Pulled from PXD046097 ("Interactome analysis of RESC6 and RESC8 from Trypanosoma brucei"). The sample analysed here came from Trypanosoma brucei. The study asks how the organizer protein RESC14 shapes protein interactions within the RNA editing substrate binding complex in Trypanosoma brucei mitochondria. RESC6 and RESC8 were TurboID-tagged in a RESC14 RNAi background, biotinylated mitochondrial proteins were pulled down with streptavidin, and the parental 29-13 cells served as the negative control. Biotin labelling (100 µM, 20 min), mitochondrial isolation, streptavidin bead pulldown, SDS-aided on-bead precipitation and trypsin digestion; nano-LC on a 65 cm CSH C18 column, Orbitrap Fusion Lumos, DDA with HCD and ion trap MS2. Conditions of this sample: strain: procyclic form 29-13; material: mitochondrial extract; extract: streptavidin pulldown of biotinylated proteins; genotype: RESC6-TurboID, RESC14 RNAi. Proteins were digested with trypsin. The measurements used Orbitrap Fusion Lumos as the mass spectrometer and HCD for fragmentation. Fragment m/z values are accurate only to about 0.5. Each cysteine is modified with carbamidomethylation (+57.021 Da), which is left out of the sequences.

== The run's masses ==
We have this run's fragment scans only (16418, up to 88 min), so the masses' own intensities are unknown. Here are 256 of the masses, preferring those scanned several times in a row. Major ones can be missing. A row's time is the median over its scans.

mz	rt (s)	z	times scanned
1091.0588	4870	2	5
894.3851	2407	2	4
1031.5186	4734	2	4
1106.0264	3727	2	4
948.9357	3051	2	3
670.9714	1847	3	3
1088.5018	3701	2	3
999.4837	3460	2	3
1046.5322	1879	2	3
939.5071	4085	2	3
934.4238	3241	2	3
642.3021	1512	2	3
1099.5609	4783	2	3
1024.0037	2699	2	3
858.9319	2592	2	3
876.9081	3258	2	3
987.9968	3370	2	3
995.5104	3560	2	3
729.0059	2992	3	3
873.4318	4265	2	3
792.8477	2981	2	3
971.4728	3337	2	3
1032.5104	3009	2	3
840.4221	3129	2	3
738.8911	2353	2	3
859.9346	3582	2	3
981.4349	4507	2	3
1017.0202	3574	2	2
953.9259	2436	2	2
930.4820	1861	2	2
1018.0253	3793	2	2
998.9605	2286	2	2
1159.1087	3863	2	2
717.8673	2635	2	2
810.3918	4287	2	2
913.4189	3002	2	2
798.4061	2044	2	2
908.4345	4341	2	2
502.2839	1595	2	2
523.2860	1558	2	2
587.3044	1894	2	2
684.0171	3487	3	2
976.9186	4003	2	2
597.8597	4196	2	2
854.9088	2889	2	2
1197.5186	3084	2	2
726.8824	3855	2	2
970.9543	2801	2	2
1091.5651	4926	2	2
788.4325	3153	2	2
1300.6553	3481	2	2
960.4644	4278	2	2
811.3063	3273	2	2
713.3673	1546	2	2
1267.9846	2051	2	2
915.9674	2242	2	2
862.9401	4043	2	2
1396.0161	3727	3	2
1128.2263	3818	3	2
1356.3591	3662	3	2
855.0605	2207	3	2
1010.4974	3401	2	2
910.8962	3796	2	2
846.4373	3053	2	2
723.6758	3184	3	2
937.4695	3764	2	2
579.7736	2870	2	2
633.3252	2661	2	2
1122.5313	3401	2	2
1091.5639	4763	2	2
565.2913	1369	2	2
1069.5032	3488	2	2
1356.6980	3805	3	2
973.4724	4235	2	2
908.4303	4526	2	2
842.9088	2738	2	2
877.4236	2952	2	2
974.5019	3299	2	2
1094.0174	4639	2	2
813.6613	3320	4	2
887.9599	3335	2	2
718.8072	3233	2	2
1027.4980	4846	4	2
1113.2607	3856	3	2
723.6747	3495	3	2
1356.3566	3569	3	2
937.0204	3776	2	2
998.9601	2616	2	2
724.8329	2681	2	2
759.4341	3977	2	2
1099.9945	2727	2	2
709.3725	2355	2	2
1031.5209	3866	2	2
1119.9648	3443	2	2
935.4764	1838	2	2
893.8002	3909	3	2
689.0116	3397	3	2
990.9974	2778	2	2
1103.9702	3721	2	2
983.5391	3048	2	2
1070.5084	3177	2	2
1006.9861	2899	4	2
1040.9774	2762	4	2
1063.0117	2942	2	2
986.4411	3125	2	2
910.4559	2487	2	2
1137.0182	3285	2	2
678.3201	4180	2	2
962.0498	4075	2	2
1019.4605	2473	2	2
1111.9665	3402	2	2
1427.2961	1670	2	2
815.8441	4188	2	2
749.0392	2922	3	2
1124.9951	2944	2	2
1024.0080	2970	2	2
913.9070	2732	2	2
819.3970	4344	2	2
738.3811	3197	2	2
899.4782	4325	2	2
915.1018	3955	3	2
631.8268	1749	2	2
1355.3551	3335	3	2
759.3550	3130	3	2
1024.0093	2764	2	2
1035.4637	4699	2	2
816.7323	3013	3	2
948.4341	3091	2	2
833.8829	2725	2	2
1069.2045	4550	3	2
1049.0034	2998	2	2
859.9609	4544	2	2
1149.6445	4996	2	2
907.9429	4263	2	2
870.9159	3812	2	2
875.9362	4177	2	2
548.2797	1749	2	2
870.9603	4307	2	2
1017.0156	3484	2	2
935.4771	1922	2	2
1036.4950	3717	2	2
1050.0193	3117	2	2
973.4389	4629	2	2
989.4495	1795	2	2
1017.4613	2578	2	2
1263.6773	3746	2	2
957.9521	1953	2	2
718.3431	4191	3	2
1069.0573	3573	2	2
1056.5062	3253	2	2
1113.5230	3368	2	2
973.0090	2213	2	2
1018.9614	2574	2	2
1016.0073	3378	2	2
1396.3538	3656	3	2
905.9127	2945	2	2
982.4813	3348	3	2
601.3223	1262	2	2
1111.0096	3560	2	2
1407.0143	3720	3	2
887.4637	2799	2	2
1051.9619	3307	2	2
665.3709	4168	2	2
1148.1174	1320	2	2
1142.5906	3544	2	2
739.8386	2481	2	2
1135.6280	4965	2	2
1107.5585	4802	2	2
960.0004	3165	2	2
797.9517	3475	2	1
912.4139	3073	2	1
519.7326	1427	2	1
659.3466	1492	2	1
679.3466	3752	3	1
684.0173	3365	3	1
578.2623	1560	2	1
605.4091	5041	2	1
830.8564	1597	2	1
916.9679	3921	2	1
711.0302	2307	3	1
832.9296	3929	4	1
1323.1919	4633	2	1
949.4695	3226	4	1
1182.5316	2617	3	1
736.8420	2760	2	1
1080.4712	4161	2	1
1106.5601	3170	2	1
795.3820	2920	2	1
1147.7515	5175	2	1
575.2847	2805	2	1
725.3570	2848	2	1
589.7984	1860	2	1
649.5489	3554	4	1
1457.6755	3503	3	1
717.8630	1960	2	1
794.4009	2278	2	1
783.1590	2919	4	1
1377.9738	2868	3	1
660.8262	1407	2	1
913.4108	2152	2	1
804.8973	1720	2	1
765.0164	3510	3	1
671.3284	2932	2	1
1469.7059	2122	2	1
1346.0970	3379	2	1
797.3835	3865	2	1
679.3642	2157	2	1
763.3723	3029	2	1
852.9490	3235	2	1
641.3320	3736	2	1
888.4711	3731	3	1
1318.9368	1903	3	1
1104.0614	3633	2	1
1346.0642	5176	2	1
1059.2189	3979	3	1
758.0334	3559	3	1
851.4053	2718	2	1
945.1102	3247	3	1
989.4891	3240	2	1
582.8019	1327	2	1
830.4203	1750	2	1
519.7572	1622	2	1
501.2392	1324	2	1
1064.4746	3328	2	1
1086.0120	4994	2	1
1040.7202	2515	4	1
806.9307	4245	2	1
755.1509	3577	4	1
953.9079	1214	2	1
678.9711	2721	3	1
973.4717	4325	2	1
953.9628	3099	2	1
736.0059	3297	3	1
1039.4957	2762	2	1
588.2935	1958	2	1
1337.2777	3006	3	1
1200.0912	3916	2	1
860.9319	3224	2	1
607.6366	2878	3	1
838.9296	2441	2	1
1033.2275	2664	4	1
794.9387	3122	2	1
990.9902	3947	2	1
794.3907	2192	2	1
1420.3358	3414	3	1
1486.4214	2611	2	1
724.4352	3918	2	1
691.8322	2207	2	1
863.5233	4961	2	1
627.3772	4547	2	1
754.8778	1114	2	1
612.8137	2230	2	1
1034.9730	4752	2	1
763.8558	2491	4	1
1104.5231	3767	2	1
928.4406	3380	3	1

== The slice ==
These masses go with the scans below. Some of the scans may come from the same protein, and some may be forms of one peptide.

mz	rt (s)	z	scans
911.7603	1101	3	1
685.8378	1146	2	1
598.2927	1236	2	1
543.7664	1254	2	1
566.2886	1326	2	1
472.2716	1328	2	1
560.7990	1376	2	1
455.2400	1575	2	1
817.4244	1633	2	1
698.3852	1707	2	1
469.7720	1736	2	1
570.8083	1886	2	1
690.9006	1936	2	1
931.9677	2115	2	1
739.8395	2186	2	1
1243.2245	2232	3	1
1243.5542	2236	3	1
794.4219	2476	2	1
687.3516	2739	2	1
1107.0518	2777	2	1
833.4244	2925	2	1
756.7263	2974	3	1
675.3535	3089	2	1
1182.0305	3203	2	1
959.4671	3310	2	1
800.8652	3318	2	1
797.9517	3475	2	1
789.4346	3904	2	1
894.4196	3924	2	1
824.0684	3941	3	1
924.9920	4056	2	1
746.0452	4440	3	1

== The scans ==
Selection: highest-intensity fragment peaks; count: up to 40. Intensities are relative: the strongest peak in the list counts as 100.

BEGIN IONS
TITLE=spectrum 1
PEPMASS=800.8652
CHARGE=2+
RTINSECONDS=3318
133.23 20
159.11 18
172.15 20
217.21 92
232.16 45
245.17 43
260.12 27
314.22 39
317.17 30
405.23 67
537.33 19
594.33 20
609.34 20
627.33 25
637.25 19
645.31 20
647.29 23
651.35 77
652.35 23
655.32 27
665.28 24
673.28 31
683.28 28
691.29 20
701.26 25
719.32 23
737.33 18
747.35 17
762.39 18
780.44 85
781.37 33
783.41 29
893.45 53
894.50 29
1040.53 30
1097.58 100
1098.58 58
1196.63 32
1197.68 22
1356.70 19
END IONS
Suggested sequence: not identified

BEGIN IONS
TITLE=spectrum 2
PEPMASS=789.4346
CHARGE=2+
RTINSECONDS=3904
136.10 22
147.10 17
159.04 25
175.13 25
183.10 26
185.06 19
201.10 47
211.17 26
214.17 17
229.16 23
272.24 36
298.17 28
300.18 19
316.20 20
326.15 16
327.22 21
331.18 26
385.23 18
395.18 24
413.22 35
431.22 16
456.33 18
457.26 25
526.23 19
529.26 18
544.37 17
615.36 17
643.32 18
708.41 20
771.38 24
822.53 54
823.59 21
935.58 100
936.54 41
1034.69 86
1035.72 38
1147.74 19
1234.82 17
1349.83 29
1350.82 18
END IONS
Suggested sequence: EVDSLVLNTTLAFR
Est. probability: 0.99
Ion assignments: y8 = 935.58, y9 = 1034.69, y7 = 822.53, a2 = 201.10, y8 isotope = 936.54, y9 isotope = 1035.72, b4-H2O = 413.22, y12 = 1349.83, b2-H2O = 211.17, y1 = 175.13, b2 = 229.16, y7 isotope = 823.59, a3 = 316.20, y6 = 708.41, y10 = 1147.74, b5-H2O = 526.23, b6 = 643.32, y12 isotope = 1350.82, b5 = 544.37, a6 = 615.36, y11 = 1234.82, b4 = 431.22, b3-H2O = 326.15

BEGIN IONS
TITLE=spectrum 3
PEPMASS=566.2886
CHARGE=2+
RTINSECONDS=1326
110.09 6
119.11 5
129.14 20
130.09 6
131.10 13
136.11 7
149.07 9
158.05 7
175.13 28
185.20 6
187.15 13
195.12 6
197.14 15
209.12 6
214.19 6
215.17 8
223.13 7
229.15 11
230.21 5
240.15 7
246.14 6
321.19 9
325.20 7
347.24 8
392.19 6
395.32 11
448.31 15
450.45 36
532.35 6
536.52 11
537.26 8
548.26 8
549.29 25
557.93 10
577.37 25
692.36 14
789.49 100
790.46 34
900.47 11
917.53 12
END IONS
Suggested sequence: LTQPDETTAR
Est. probability: 0.99
Ion assignments: y7 = 789.49, y8-H2O²⁺ = 450.45, y7 isotope = 790.46, y1 = 175.13, y5 = 577.37, b2-H2O = 197.14, y4 = 448.31, y6 = 692.36, a2 = 187.15, y8 = 917.53, y8-NH3 = 900.47, y7²⁺ = 395.32, y2-NH3 = 229.15, b2 = 215.17, y3 = 347.24, b5-H2O = 537.26, b3-H2O = 325.20, y1-NH3 = 158.05, y2 = 246.14

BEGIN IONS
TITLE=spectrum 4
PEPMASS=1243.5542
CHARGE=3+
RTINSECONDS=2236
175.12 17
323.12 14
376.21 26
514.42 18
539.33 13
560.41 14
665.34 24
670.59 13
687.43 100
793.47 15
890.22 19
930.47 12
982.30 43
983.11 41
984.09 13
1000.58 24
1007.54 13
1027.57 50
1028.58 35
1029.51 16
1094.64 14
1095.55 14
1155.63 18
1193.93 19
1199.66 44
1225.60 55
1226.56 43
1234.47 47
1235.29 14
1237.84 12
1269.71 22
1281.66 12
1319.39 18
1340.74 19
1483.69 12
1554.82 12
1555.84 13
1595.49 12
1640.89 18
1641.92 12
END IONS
Suggested sequence: DPYYYNQFHNQQQQYNQQANQPHQSQQFR picked at isotope +1
Est. probability: 0.15
Could also be: DPYYYNQFHNQQQQYN(+0.98)QQANQPHQSQQFR (confidence 0.10); DPYYYNQFHN(+0.98)QQQQYNQQANQPHQSQQFR (confidence 0.10); DPYYYNQFHNQQQQYNQQ(+0.98)ANQPHQSQQFR (confidence 0.10); anything else (confidence 0.55)
Ion assignments (best match): y8 = 1027.57, y8 isotope = 1028.58, b3 = 376.21, y5 = 665.34, b15-H2O²⁺ = 1000.58, y10 = 1269.71, y11 = 1340.74, y19²⁺ = 1193.93, y21²⁺ = 1319.39, y9 = 1155.63, y8²⁺ = 514.42, y1 = 175.12, y6 = 793.47, y4-H2O = 560.41, b4 = 539.33, y25²⁺ = 1595.49, y7 = 930.47

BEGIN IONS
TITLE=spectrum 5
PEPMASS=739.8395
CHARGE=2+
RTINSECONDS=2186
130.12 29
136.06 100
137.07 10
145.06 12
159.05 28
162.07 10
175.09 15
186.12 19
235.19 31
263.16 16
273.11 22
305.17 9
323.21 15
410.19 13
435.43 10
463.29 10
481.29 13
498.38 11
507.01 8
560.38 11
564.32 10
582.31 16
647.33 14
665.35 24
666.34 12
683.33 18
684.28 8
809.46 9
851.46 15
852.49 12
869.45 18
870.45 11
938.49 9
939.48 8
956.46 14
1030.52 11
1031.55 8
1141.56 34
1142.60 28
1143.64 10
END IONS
Suggested sequence: unassigned

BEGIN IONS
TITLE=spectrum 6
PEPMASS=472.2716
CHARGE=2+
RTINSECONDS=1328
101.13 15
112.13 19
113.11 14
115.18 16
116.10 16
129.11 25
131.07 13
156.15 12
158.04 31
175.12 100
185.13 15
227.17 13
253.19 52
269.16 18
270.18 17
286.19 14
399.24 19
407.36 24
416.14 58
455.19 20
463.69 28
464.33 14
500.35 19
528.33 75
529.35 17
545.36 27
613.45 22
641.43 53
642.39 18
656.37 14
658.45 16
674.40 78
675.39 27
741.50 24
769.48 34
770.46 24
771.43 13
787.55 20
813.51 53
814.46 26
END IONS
Suggested sequence: IREELQR
Est. probability: 0.98
Ion assignments: y1 = 175.12, y5 = 674.40, b4 = 528.33, y3 or y6²⁺ = 416.14, b5 = 641.43, y6-NH3 = 813.51, b2-NH3 = 253.19, b6 = 769.48, y5 isotope = 675.39, y4 = 545.36, y6-NH3 isotope = 814.46, a6 = 741.50, a5 = 613.45, b3 = 399.24, a4 = 500.35, b5 isotope = 642.39, b4 isotope = 529.35, y5-H2O = 656.37, y2-NH3 = 286.19

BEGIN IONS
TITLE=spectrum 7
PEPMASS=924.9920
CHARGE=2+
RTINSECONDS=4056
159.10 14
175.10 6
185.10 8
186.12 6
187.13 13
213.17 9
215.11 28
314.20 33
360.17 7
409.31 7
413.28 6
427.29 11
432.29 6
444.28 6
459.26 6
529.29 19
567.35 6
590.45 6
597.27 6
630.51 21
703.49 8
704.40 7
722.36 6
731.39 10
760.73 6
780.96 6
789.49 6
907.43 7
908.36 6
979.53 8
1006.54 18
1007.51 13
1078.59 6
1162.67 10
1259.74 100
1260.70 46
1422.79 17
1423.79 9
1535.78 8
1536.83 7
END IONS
Suggested sequence: TLVLYPGVGCFLPQER
Est. probability: 0.99
Ion assignments: y11 = 1259.74, y11 isotope = 1260.70, b3 = 314.20, b2 = 215.11, y11²⁺ = 630.51, y4 = 529.29, y8 = 1006.54, y12 = 1422.79, a2 = 187.13, y8 isotope = 1007.51, b4 = 427.29, y10 = 1162.67, y12 isotope = 1423.79, y13 = 1535.78, b4-H2O = 409.31, y13 isotope = 1536.83, y1 = 175.10, b5 = 590.45, y6 = 789.49, y3 = 432.29

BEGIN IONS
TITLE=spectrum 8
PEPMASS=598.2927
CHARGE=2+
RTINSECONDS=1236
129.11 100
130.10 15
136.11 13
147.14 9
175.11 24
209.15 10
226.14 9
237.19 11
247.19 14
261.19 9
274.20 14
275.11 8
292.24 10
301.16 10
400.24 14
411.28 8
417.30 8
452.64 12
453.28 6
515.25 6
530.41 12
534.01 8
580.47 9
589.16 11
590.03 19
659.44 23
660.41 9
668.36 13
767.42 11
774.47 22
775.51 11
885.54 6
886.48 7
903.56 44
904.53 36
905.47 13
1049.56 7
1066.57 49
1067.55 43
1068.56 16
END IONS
Suggested sequence: KYHVYDENK
Est. probability: 0.99
Ion assignments: y1-H2O = 129.11, y8 = 1067.55, y8 isotope = 1068.56, b2-H2O = 274.20, y5 = 668.36, Y immonium = 136.11, y6 = 767.42, parent-H2O²⁺ = 589.16, b2 = 292.24, y2 = 261.19, y1 = 147.14, b3-H2O = 411.28, y7-H2O = 886.48

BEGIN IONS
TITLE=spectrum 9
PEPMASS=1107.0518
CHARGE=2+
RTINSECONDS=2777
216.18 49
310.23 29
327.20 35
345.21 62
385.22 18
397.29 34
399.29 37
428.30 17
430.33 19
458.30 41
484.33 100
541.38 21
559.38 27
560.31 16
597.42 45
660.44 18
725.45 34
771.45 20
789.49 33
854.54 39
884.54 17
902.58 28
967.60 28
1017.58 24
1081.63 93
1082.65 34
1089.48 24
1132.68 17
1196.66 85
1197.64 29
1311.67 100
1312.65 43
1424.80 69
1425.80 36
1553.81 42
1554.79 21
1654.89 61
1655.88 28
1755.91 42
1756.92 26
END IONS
Suggested sequence: none found

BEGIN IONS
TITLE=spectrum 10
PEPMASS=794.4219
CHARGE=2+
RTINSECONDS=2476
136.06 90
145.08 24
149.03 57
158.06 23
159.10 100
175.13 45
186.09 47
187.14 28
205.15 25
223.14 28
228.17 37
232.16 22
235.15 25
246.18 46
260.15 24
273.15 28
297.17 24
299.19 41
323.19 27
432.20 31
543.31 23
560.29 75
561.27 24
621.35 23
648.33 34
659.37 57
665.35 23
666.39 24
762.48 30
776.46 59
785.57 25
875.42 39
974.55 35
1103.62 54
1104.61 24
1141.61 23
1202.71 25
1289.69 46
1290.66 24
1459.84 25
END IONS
Suggested sequence: KGLSVEVLNTDAEGR
Est. probability: 0.99
Ion assignments: y10 = 1103.62, b2 = 186.09, y12 = 1289.69, y1 = 175.13, b3 = 299.19, y8 = 875.42, y9 = 974.55, y6 = 648.33, y4 = 432.20, y7 = 762.48, y14 = 1459.84, parent-H2O²⁺ = 785.57, y11 = 1202.71, y12 isotope = 1290.66, y10 isotope = 1104.61, a2 or y1-NH3 = 158.06, y10-H2O²⁺ = 543.31, y2 = 232.16

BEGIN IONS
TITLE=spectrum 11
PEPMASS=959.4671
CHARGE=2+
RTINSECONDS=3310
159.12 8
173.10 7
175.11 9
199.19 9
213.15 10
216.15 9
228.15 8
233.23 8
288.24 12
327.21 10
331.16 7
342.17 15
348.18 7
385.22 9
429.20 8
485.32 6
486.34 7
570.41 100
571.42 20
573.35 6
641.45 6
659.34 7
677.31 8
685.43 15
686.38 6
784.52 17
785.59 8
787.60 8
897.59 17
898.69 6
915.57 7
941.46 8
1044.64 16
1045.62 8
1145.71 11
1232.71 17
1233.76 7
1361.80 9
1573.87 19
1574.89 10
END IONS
Suggested sequence: AGSEPDESTFIVDPANLR
Est. probability: 0.99
Ion assignments: y5 = 570.41, y5 isotope = 571.42, y14 = 1573.87, y7 = 784.52, y11 = 1232.71, y8 = 897.59, y9 = 1044.64, y6 = 685.43, y2 = 288.24, y10 = 1145.71, y14 isotope = 1574.89, b4-H2O = 327.21, b3-NH3 = 199.19, b3 = 216.15, y1 = 175.11, y3-NH3 = 385.22, y12 = 1361.80, y14²⁺ = 787.60, y9 isotope = 1045.62, y7 isotope = 785.59, y10²⁺ = 573.35, y8 isotope = 898.69

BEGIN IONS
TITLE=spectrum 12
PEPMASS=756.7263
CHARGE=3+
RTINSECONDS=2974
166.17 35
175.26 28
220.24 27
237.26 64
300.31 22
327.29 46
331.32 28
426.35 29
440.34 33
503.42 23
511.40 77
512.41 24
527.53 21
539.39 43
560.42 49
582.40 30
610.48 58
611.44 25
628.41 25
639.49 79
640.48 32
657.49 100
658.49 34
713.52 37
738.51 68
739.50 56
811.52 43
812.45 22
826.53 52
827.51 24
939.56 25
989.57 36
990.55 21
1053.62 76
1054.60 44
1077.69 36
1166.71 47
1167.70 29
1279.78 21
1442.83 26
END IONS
Suggested sequence: VHGTNFGIYLINQGDHEVVR
Est. probability: 0.99
Ion assignments: y5 = 639.49, y9 = 1053.62, b2 = 237.26, b8 = 826.53, y10 = 1166.71, y9 isotope = 1054.60, y7 = 811.52, b7 = 713.52, b9 = 989.57, y10 isotope = 1167.70, y1 = 175.26, b2-NH3 = 220.24, y12 = 1442.83, y8 = 939.56, a6 = 628.41, b8 isotope = 827.51, y7 isotope = 812.45, y11 = 1279.78, y9²⁺ = 527.53, b9 isotope = 990.55

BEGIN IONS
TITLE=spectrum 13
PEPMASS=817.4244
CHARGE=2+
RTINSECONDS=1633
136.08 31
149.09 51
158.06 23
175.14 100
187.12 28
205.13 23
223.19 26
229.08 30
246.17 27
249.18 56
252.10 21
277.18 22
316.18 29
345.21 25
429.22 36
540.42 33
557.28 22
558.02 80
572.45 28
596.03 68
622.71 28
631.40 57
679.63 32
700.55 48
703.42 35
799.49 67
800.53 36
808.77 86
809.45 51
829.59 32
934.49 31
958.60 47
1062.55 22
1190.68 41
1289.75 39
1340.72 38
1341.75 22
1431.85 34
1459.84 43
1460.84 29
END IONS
Suggested sequence: LYNEREEQQVVAR
Est. probability: 0.99
Ion assignments: y1 = 175.14, parent-H2O²⁺ = 808.77, y9²⁺ = 558.02, b9²⁺ = 596.03, a2 = 249.18, y6 = 700.55, y8 = 958.60, b12 = 1459.84, b9 = 1190.68, b10 = 1289.75, y11²⁺ = 679.63, y7 = 829.59, b7 = 934.49, Y immonium = 136.08, b12 isotope = 1460.84, y5 = 572.45, y10²⁺ = 622.71, y2 = 246.17, y3 = 345.21, b2 = 277.18, b8 = 1062.55

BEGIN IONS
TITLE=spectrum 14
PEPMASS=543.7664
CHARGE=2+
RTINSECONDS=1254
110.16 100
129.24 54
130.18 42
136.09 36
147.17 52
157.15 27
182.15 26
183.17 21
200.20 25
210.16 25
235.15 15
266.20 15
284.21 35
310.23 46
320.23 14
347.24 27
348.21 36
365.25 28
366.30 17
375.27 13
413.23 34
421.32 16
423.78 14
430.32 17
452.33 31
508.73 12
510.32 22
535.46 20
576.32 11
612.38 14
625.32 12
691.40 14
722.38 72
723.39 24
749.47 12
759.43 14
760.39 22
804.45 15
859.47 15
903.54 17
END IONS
Suggested sequence: QVHPDAEYK
Est. probability: 0.99
Ion assignments: H immonium = 110.16, y6 = 722.38, y1-H2O = 129.24, y1 = 147.17, y2 = 310.23, Y immonium = 136.09, b3-NH3 = 348.21, b3 = 365.25, b3-H2O = 347.24, a2 = 200.20, b2-H2O = 210.16, y6 isotope = 723.39, y4 = 510.32, b7-NH3 = 760.39, y7²⁺ = 430.32, y3-H2O or y7-H2O²⁺ = 421.32, y7 = 859.47, b7-H2O = 759.43, y5 = 625.32

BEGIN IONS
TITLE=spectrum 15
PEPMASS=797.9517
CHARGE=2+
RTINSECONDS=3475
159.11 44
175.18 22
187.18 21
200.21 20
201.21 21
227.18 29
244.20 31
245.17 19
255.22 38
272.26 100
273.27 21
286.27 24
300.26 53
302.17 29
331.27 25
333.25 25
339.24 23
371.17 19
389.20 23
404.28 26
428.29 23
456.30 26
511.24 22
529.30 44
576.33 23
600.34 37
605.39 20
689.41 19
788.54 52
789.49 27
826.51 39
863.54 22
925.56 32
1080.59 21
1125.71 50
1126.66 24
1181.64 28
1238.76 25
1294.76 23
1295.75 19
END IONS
Suggested sequence: AATLLSLVHIGESQR
Est. probability: 0.99
Ion assignments: parent-H2O²⁺ = 788.54, y10 = 1125.71, a6 = 529.30, y7 = 826.51, y8 = 925.56, b3 = 244.20, b3-NH3 = 227.18, y11 = 1238.76, y2-NH3 = 286.27, y10 isotope = 1126.66, b4-H2O = 339.24, y5 = 576.33, y1 = 175.18, y6 = 689.41

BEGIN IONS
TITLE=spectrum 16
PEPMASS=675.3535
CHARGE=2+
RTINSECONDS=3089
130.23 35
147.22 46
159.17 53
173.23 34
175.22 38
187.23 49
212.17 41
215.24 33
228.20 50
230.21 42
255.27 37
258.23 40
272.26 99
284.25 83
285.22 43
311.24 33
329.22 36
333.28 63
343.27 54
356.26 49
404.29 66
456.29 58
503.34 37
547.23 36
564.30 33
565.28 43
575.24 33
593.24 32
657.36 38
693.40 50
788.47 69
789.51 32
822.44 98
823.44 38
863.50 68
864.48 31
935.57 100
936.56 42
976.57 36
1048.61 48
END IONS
Suggested sequence: LSTLLEEYEPR
Est. probability: 0.99
Ion assignments: y7 = 935.57, y2 = 272.26, y6 = 822.44, b3-H2O = 284.25, y5 = 693.40, y8 = 1048.61, y7 isotope = 936.56, b6 = 657.36, y1 = 175.22, y6 isotope = 823.44, a2 = 173.23, y4 = 564.30

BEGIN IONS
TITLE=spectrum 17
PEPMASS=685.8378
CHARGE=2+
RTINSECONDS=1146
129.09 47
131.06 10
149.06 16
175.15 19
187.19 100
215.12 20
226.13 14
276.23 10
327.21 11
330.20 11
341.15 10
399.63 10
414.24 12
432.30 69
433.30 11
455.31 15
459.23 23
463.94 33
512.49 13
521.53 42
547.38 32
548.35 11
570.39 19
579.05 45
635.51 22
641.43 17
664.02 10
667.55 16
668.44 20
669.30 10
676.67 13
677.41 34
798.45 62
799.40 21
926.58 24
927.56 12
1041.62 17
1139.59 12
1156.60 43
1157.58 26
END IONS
Suggested sequence: TLDDKNHDGVTR
Est. probability: 0.99
Ion assignments: a2 = 187.19, y4 = 432.30, y7 = 798.45, y10²⁺ = 579.05, y10 = 1156.60, y9²⁺ = 521.53, y8²⁺ = 463.94, y5 = 547.38, y10 isotope = 1157.58, y8 = 926.58, y11²⁺ = 635.51, y7 isotope = 799.40, b2 = 215.12, y1 = 175.15, y9 = 1041.62, y9-H2O²⁺ = 512.49, y10-NH3 = 1139.59, y4-H2O = 414.24, y8 isotope = 927.56, y4 isotope = 433.30, b3 = 330.20, y5 isotope = 548.35, y2 = 276.23

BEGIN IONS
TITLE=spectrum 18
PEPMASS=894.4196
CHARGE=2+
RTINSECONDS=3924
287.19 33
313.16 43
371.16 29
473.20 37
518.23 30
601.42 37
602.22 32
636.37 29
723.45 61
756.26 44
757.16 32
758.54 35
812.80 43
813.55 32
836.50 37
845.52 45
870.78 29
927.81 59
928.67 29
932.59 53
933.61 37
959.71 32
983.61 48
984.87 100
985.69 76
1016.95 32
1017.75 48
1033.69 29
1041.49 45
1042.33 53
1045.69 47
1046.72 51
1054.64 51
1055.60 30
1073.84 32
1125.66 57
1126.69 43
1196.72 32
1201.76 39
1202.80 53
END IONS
Suggested sequence: EGGSCTAAAFLSNFVEK
Est. probability: 0.90
Ion assignments: y6 = 723.45, y10 = 1125.66, y9 = 1054.64, y8 = 983.61, y10 isotope = 1126.69, b4-H2O = 313.16, b5-H2O = 473.20, y7 = 836.50, y11 = 1196.72, y9 isotope = 1055.60, y5 = 636.37

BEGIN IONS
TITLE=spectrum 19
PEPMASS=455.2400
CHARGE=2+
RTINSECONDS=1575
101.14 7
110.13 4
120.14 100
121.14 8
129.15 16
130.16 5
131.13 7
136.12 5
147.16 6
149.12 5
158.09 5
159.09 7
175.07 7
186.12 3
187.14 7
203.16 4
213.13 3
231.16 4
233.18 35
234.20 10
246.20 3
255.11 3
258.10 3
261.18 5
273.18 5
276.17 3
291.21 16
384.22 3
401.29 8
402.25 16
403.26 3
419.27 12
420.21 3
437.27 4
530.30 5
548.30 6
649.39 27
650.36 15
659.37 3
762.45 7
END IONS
Suggested sequence: FLTEQGSK
Est. probability: 0.99
Ion assignments: a2 = 233.18, y6 = 649.39, y1-H2O = 129.15, y3 = 291.21, y4-NH3 = 402.25, y6 isotope = 650.36, y4 = 419.27, y2 = 234.20, y4-H2O = 401.29, y7 = 762.45, y5 = 548.30, y1 = 147.16, y3-H2O = 273.18, b2 = 261.18, y5-H2O = 530.30, b6-NH3 = 659.37, y4-NH3 isotope = 403.26, y4 isotope = 420.21

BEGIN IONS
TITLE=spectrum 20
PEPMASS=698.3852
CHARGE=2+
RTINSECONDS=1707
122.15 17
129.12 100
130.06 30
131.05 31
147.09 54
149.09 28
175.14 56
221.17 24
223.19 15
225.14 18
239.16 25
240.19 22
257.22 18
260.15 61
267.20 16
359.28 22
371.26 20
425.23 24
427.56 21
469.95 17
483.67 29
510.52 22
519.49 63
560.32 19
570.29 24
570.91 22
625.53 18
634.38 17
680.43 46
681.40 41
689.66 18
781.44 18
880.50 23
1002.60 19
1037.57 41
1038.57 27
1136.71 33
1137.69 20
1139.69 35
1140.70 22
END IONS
Suggested sequence: KQHEENSLAVLK
Est. probability: 0.99
Ion assignments: y1-H2O = 129.12, b9²⁺ = 519.49, y2 = 260.15, y1 = 147.09, b9 = 1037.57, y10 = 1139.69, b10 = 1136.71, b9 isotope = 1038.57, b2-H2O = 239.16, y10²⁺ = 570.29, y10 isotope = 1140.70, y3 = 359.28, b10 isotope = 1137.69, y9 = 1002.60, b11²⁺ or y11-H2O²⁺ = 625.53, b2 = 257.22, parent-H2O²⁺ = 689.66, b5-H2O or y11²⁺ = 634.38

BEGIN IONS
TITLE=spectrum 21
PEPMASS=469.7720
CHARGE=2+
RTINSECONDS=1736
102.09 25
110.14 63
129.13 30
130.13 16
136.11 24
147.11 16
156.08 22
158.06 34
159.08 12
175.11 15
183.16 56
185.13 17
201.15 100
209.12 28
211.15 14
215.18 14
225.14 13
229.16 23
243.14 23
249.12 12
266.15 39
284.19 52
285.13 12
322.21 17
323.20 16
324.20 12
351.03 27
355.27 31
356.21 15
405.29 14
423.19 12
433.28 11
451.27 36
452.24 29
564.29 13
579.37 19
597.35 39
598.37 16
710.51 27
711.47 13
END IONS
Suggested sequence: EVIELAHK
Est. probability: 0.98
Ion assignments: a2 = 201.15, H immonium = 110.14, y2 = 284.19, y5 = 597.35, y2-H2O = 266.15, y4-NH3 = 451.27, y3 = 355.27, y1-H2O = 129.13, y6 = 710.51, a1 = 102.09, b2 = 229.16, y5-H2O = 579.37, y1 = 147.11, y5 isotope = 598.37, y7²⁺ = 405.29, b2-H2O = 211.15, y6 isotope = 711.47

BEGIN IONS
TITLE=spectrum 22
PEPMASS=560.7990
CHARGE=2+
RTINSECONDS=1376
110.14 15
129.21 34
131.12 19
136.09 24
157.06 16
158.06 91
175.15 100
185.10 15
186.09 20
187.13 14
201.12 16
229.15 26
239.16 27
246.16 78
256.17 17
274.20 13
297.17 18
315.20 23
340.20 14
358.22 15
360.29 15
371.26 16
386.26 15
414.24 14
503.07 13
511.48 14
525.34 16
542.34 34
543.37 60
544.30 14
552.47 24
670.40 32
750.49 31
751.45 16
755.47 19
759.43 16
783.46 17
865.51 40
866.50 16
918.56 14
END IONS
Suggested sequence: VRDGQNLYR
Est. probability: 0.99
Ion assignments: y1 = 175.15, y7 = 865.51, b6 = 670.40, y6 = 750.49, b2-NH3 = 239.16, Y immonium = 136.09, a7 = 755.47, b7 = 783.46, b2 = 256.17, y1-H2O = 157.06, b3 = 371.26, y7 isotope = 866.50, y6 isotope = 751.45, y8²⁺ = 511.48, a8 = 918.56

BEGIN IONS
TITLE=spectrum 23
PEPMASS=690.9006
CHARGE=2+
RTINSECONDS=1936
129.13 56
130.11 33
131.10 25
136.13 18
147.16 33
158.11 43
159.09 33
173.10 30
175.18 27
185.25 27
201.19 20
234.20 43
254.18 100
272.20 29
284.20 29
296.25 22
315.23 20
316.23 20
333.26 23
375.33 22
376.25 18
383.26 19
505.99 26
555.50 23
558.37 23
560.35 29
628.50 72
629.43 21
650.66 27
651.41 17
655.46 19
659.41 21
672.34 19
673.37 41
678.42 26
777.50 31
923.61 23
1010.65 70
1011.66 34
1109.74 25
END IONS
Suggested sequence: ASLVSGTHPVVVSK
Est. probability: 0.99
Ion assignments: b3-H2O = 254.18, y6 = 628.50, y10 = 1010.65, y1-H2O = 129.13, y2 = 234.20, y10 isotope = 1011.66, y1 = 147.16, b3 = 272.20, y10²⁺ = 505.99, y11 = 1109.74, y11²⁺ = 555.50, y9 = 923.61, y3 = 333.26, y6 isotope = 629.43, y3-NH3 = 316.23, y3-H2O = 315.23, y7²⁺ = 383.26, y13²⁺ = 655.46

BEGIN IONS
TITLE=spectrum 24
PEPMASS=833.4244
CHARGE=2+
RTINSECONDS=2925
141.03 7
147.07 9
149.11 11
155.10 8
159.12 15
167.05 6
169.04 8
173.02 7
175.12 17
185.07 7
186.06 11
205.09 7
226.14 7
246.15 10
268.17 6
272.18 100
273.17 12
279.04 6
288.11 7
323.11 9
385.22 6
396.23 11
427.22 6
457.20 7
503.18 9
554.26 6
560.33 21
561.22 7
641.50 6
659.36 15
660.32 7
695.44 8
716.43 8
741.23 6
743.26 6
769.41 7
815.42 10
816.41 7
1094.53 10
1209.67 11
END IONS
Suggested sequence: GQPGLQWQEGVVDPR
Est. probability: 0.35
Could also be: anything else (confidence 0.65)
Ion assignments: y2 = 272.18, y1 = 175.12, W immonium = 159.12, b2 = 186.06, b4-NH3 = 323.11, b2-NH3 = 169.04

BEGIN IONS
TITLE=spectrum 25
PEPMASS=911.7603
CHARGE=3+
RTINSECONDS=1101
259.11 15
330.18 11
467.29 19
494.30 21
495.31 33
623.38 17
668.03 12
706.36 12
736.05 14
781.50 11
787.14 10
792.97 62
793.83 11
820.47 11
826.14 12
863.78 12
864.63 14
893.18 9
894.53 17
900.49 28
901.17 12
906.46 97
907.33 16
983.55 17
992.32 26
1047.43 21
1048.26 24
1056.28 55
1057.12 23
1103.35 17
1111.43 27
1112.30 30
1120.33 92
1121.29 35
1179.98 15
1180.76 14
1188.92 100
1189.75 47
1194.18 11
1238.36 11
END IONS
Suggested sequence: GSNVHQQQQQQHQQQNEPDRYR
Est. probability: 0.90
Ion assignments: y18²⁺ = 1188.92, y17²⁺ = 1120.33, y18³⁺ = 792.97, y16²⁺ = 1056.28, b5 = 495.31, y15²⁺ = 992.32, y3 = 494.30, a5 = 467.29, b6 = 623.38, b3 = 259.11, y11²⁺ = 736.05, y13²⁺ or y20³⁺ = 863.78, y5 = 706.36, y19³⁺ = 826.14, a4 = 330.18, y19²⁺ = 1238.36, b15²⁺ or y21³⁺ = 893.18

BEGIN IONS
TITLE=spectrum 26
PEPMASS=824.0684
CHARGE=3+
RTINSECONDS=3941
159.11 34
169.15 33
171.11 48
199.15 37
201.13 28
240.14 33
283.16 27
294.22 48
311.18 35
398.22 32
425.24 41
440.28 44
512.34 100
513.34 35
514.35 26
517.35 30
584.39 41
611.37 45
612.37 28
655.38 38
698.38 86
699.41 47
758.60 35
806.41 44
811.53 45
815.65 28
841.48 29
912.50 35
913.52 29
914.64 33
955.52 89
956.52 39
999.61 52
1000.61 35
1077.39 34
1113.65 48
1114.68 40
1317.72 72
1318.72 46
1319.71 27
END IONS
Suggested sequence: TDKPAAAEGNPTGFNSTLWSMFK
Est. probability: 0.99
Ion assignments: y4 = 512.34, b10 = 955.52, y5 = 698.38, y11 = 1317.72, y8 = 999.61, y9 = 1113.65, y2 = 294.22, y5 isotope = 699.41, y11 isotope = 1318.72, y6 = 811.53, b6 = 584.39, y3 = 425.24, y9 isotope = 1114.68, b10 isotope = 956.52, b7 = 655.38, b2-H2O = 199.15, y7 = 912.50, y8 isotope = 1000.61, y13²⁺ = 758.60, W immonium = 159.11, b9 = 841.48, y14²⁺ = 815.65

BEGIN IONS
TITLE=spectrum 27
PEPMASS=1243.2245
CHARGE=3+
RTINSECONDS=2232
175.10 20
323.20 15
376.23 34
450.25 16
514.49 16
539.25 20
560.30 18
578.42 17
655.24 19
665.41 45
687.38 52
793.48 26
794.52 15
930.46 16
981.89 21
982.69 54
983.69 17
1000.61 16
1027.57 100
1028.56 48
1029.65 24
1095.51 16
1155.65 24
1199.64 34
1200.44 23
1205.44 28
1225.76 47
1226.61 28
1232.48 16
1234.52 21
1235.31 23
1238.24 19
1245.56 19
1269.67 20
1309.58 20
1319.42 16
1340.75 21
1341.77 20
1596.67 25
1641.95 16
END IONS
Suggested sequence: DPYYYNQFHNQQQQYNQQANQPHQSQQFR
Est. probability: 0.99
Ion assignments: y8 = 1027.57, y8 isotope = 1028.56, y5 = 665.41, b3 = 376.23, y6 = 793.48, y9 = 1155.65, y11 = 1340.75, y11 isotope = 1341.77, b4 = 539.25, y1 = 175.10, y10 = 1269.67, y4-H2O = 560.30, y4 = 578.42, y8²⁺ = 514.49, y21²⁺ = 1319.42, y3 = 450.25, b15-H2O²⁺ = 1000.61, y7 = 930.46, y6 isotope = 794.52

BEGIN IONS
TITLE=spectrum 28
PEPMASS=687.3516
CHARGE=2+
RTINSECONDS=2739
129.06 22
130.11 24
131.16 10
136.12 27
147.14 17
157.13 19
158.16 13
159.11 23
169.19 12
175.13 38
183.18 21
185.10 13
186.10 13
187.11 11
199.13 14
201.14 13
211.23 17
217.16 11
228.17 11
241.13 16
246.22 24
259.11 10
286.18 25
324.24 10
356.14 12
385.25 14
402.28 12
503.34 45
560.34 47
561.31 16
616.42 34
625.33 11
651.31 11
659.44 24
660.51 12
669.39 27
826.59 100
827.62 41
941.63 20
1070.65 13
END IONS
Suggested sequence: SSEEDPIITLNR
Est. probability: 0.99
Ion assignments: y7 = 826.59, y4 = 503.34, y7 isotope = 827.62, y1 or b2 = 175.13, y5 = 616.42, b3-H2O = 286.18, y8 = 941.63, b2-H2O or y1-H2O = 157.13, a2 = 147.14, y3-NH3 = 385.25, y9 = 1070.65, y3 = 402.28

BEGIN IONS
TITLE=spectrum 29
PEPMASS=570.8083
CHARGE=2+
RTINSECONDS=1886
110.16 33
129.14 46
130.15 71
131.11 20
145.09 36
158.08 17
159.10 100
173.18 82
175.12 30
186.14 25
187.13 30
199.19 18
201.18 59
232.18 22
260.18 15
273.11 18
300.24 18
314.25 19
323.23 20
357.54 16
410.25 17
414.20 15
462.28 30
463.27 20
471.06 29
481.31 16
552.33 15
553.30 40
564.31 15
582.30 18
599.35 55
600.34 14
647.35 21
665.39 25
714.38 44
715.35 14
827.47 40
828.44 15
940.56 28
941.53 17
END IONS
Suggested sequence: SILLDHTEGR
Est. probability: 0.99
Ion assignments: a2 = 173.18, b2 = 201.18, y5 = 599.35, y6 = 714.38, y7 = 827.47, H immonium = 110.16, y1 = 175.12, y4 = 462.28, y8²⁺ = 471.06, y8 = 940.56, y2 = 232.18, b3 = 314.25, y5²⁺ = 300.24, y5-NH3 = 582.30, y1-NH3 = 158.08, y8 isotope = 941.53, y7²⁺ = 414.20, y7 isotope = 828.44, y6 isotope = 715.35, y5 isotope = 600.34

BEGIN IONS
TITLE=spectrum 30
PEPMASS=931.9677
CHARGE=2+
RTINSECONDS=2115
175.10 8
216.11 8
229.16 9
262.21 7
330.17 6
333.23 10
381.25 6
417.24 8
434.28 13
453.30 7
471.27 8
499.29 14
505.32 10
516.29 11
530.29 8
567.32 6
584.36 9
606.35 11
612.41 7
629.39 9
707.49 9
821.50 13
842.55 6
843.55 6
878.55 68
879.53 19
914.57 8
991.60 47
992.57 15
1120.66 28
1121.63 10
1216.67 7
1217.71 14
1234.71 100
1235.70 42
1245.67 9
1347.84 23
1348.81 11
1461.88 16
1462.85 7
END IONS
Suggested sequence: VSTNNINELGNTTATASR
Est. probability: 0.99
Ion assignments: y12 = 1234.71, y9 = 878.55, y10 = 991.60, y12 isotope = 1235.70, y11 = 1120.66, y13 = 1347.84, y9 isotope = 879.53, y14 = 1461.88, y10 isotope = 992.57, y12-NH3 = 1217.71, b5-NH3 = 499.29, y4 = 434.28, y8 = 821.50, y13 isotope = 1348.81, y6 = 606.35, b5 = 516.29, y5 = 505.32, y3 = 333.23, y11 isotope = 1121.63, y7 = 707.49, b6 = 629.39, y4-NH3 = 417.24, y1 = 175.10, y14 isotope = 1462.85, y12-H2O = 1216.67, y2 = 262.21, b6-NH3 = 612.41

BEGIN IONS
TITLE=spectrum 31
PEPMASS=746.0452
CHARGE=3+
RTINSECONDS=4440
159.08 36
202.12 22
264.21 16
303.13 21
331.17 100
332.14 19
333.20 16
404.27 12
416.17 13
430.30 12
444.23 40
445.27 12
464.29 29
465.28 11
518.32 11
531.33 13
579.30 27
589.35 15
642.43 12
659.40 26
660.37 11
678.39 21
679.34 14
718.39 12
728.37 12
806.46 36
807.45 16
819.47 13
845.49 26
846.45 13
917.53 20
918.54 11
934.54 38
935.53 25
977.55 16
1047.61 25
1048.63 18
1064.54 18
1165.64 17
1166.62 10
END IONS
Suggested sequence: not identified

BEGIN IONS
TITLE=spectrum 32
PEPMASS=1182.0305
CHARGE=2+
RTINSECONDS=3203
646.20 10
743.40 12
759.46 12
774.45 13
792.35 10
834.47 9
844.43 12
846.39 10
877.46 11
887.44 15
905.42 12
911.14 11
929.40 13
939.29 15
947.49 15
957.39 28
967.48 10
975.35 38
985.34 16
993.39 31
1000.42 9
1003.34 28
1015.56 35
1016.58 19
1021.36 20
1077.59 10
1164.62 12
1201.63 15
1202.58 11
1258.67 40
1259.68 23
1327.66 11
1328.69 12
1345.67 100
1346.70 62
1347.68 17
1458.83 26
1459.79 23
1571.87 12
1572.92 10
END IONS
Suggested sequence: GFKDGIESSPPDDAEGEGDERR
Est. probability: 0.60
Could also be: anything else (confidence 0.40)
Ion assignments: y12 = 1345.67, y12 isotope = 1346.70, y8 = 947.49, y8-H2O = 929.40, y6-H2O = 743.40, b13-NH3 or y12-NH3 = 1328.69, b13-H2O or y12-H2O = 1327.66, b10-H2O or y9-H2O = 1000.42, b8 = 834.47

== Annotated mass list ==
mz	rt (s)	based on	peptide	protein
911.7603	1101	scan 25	GSNVHQQQQQQHQQQNEPDRYR	Uncharacterized protein (Q57ZA6)
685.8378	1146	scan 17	TLDDKNHDGVTR	Uncharacterized protein (Q57ZA6)
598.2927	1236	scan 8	KYHVYDENK	Mitochondrial intermediate peptidase, putative (Q389Z4)
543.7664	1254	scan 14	QVHPDAEYK	Mitochondrial intermediate peptidase, putative (Q389Z4)
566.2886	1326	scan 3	LTQPDETTAR	Uncharacterized protein (Q57ZA6)
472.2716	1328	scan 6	IREELQR	Uncharacterized protein (Q389N4)
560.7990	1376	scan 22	VRDGQNLYR	Uncharacterized protein (Q389N4)
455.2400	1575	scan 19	FLTEQGSK	Mitochondrial intermediate peptidase, putative (Q389Z4)
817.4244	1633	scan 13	LYNEREEQQVVAR	Tb08.4A8.180
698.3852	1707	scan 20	KQHEENSLAVLK	Tb08.4A8.180
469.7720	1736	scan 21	EVIELAHK	Tb07.28B13.850
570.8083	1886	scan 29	SILLDHTEGR	Uncharacterized protein (Q38CX2)
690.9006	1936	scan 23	ASLVSGTHPVVVSK	Tb05.6E7.720
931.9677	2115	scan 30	VSTNNINELGNTTATASR	Uncharacterized protein (Q38DV3)
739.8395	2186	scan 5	unlabelled	-
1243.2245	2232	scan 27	DPYYYNQFHNQQQQYNQQANQPHQSQQFR	Uncharacterized protein (Q57ZA6)
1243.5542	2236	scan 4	DPYYYNQFHNQQQQYNQQANQPHQSQQFR picked at isotope +1 (only a guess)	Uncharacterized protein (Q57ZA6), if the peptide is right
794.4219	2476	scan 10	KGLSVEVLNTDAEGR	lap
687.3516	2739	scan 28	SSEEDPIITLNR	Mitochondrial DNA polymerase I protein B, putative (Q385U8)
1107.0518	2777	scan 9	unlabelled	-
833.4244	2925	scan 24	GQPGLQWQEGVVDPR (only a guess)	Tb07.28B13.850, if the peptide is right
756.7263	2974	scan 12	VHGTNFGIYLINQGDHEVVR	REL1
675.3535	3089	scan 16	LSTLLEEYEPR	Uncharacterized protein (Q57ZA6)
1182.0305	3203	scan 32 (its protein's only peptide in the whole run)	GFKDGIESSPPDDAEGEGDERR (uncertain)	Tb05.30H13.470, if the peptide is right (rests on one peptide)
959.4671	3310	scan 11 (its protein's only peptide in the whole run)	AGSEPDESTFIVDPANLR	Macro domain-containing protein (Q383R5) (rests on one peptide)
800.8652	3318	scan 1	unlabelled	-
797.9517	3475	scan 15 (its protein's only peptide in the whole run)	AATLLSLVHIGESQR	Tb08.26E13.480 (rests on one peptide)
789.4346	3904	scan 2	EVDSLVLNTTLAFR	REL1
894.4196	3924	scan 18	EGGSCTAAAFLSNFVEK	lap
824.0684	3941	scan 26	TDKPAAAEGNPTGFNSTLWSMFK	Uncharacterized protein (Q57ZA6)
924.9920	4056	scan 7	TLVLYPGVGCFLPQER	Mitochondrial DNA polymerase I protein B, putative (Q385U8)
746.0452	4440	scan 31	unlabelled	-

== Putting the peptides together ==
- Scans 2 and 12: 2 peptides of RNA-editing ligase 1, mitochondrial (REL1, P86927). These scans cover residues 88-107 and 410-423 of its 469 residues.
- Scans 3, 16, 17, 25, 26 and 27: 6 peptides of Uncharacterized protein (Tb03.30P12.1020, Q57ZA6). These scans cover residues 110-121, 321-331, 704-713, 880-924 and 1120-1148 of its 1572 residues. Scan 4 may belong here too.
- Scans 6 and 22: 2 peptides of Uncharacterized protein (Tb10.26.1000, Q389N4). These scans cover residues 148-156 and 255-261 of its 312 residues.
- Scans 7 and 28: 2 peptides of Mitochondrial DNA polymerase I protein B, putative (Tb11.02.2300, Q385U8). These scans cover residues 240-251 and 971-986 of its 1404 residues.
- Scans 8, 14 and 19: 3 peptides of Mitochondrial intermediate peptidase, putative (Tb10.6k15.0490, Q389Z4). These scans cover residues 115-123, 206-213 and 352-360 of its 675 residues.
- Scans 10 and 18: 2 peptides of Cytosolic leucyl aminopeptidase (lap, Q6Q833). These scans cover residues 384-398 and 492-508 of its 671 residues.
- Scans 13 and 20: 2 peptides of Cilia- and flagella-associated protein 45 (Tb08.4A8.180, Q57UZ3). These scans cover residues 176-188 and 403-414 of its 483 residues.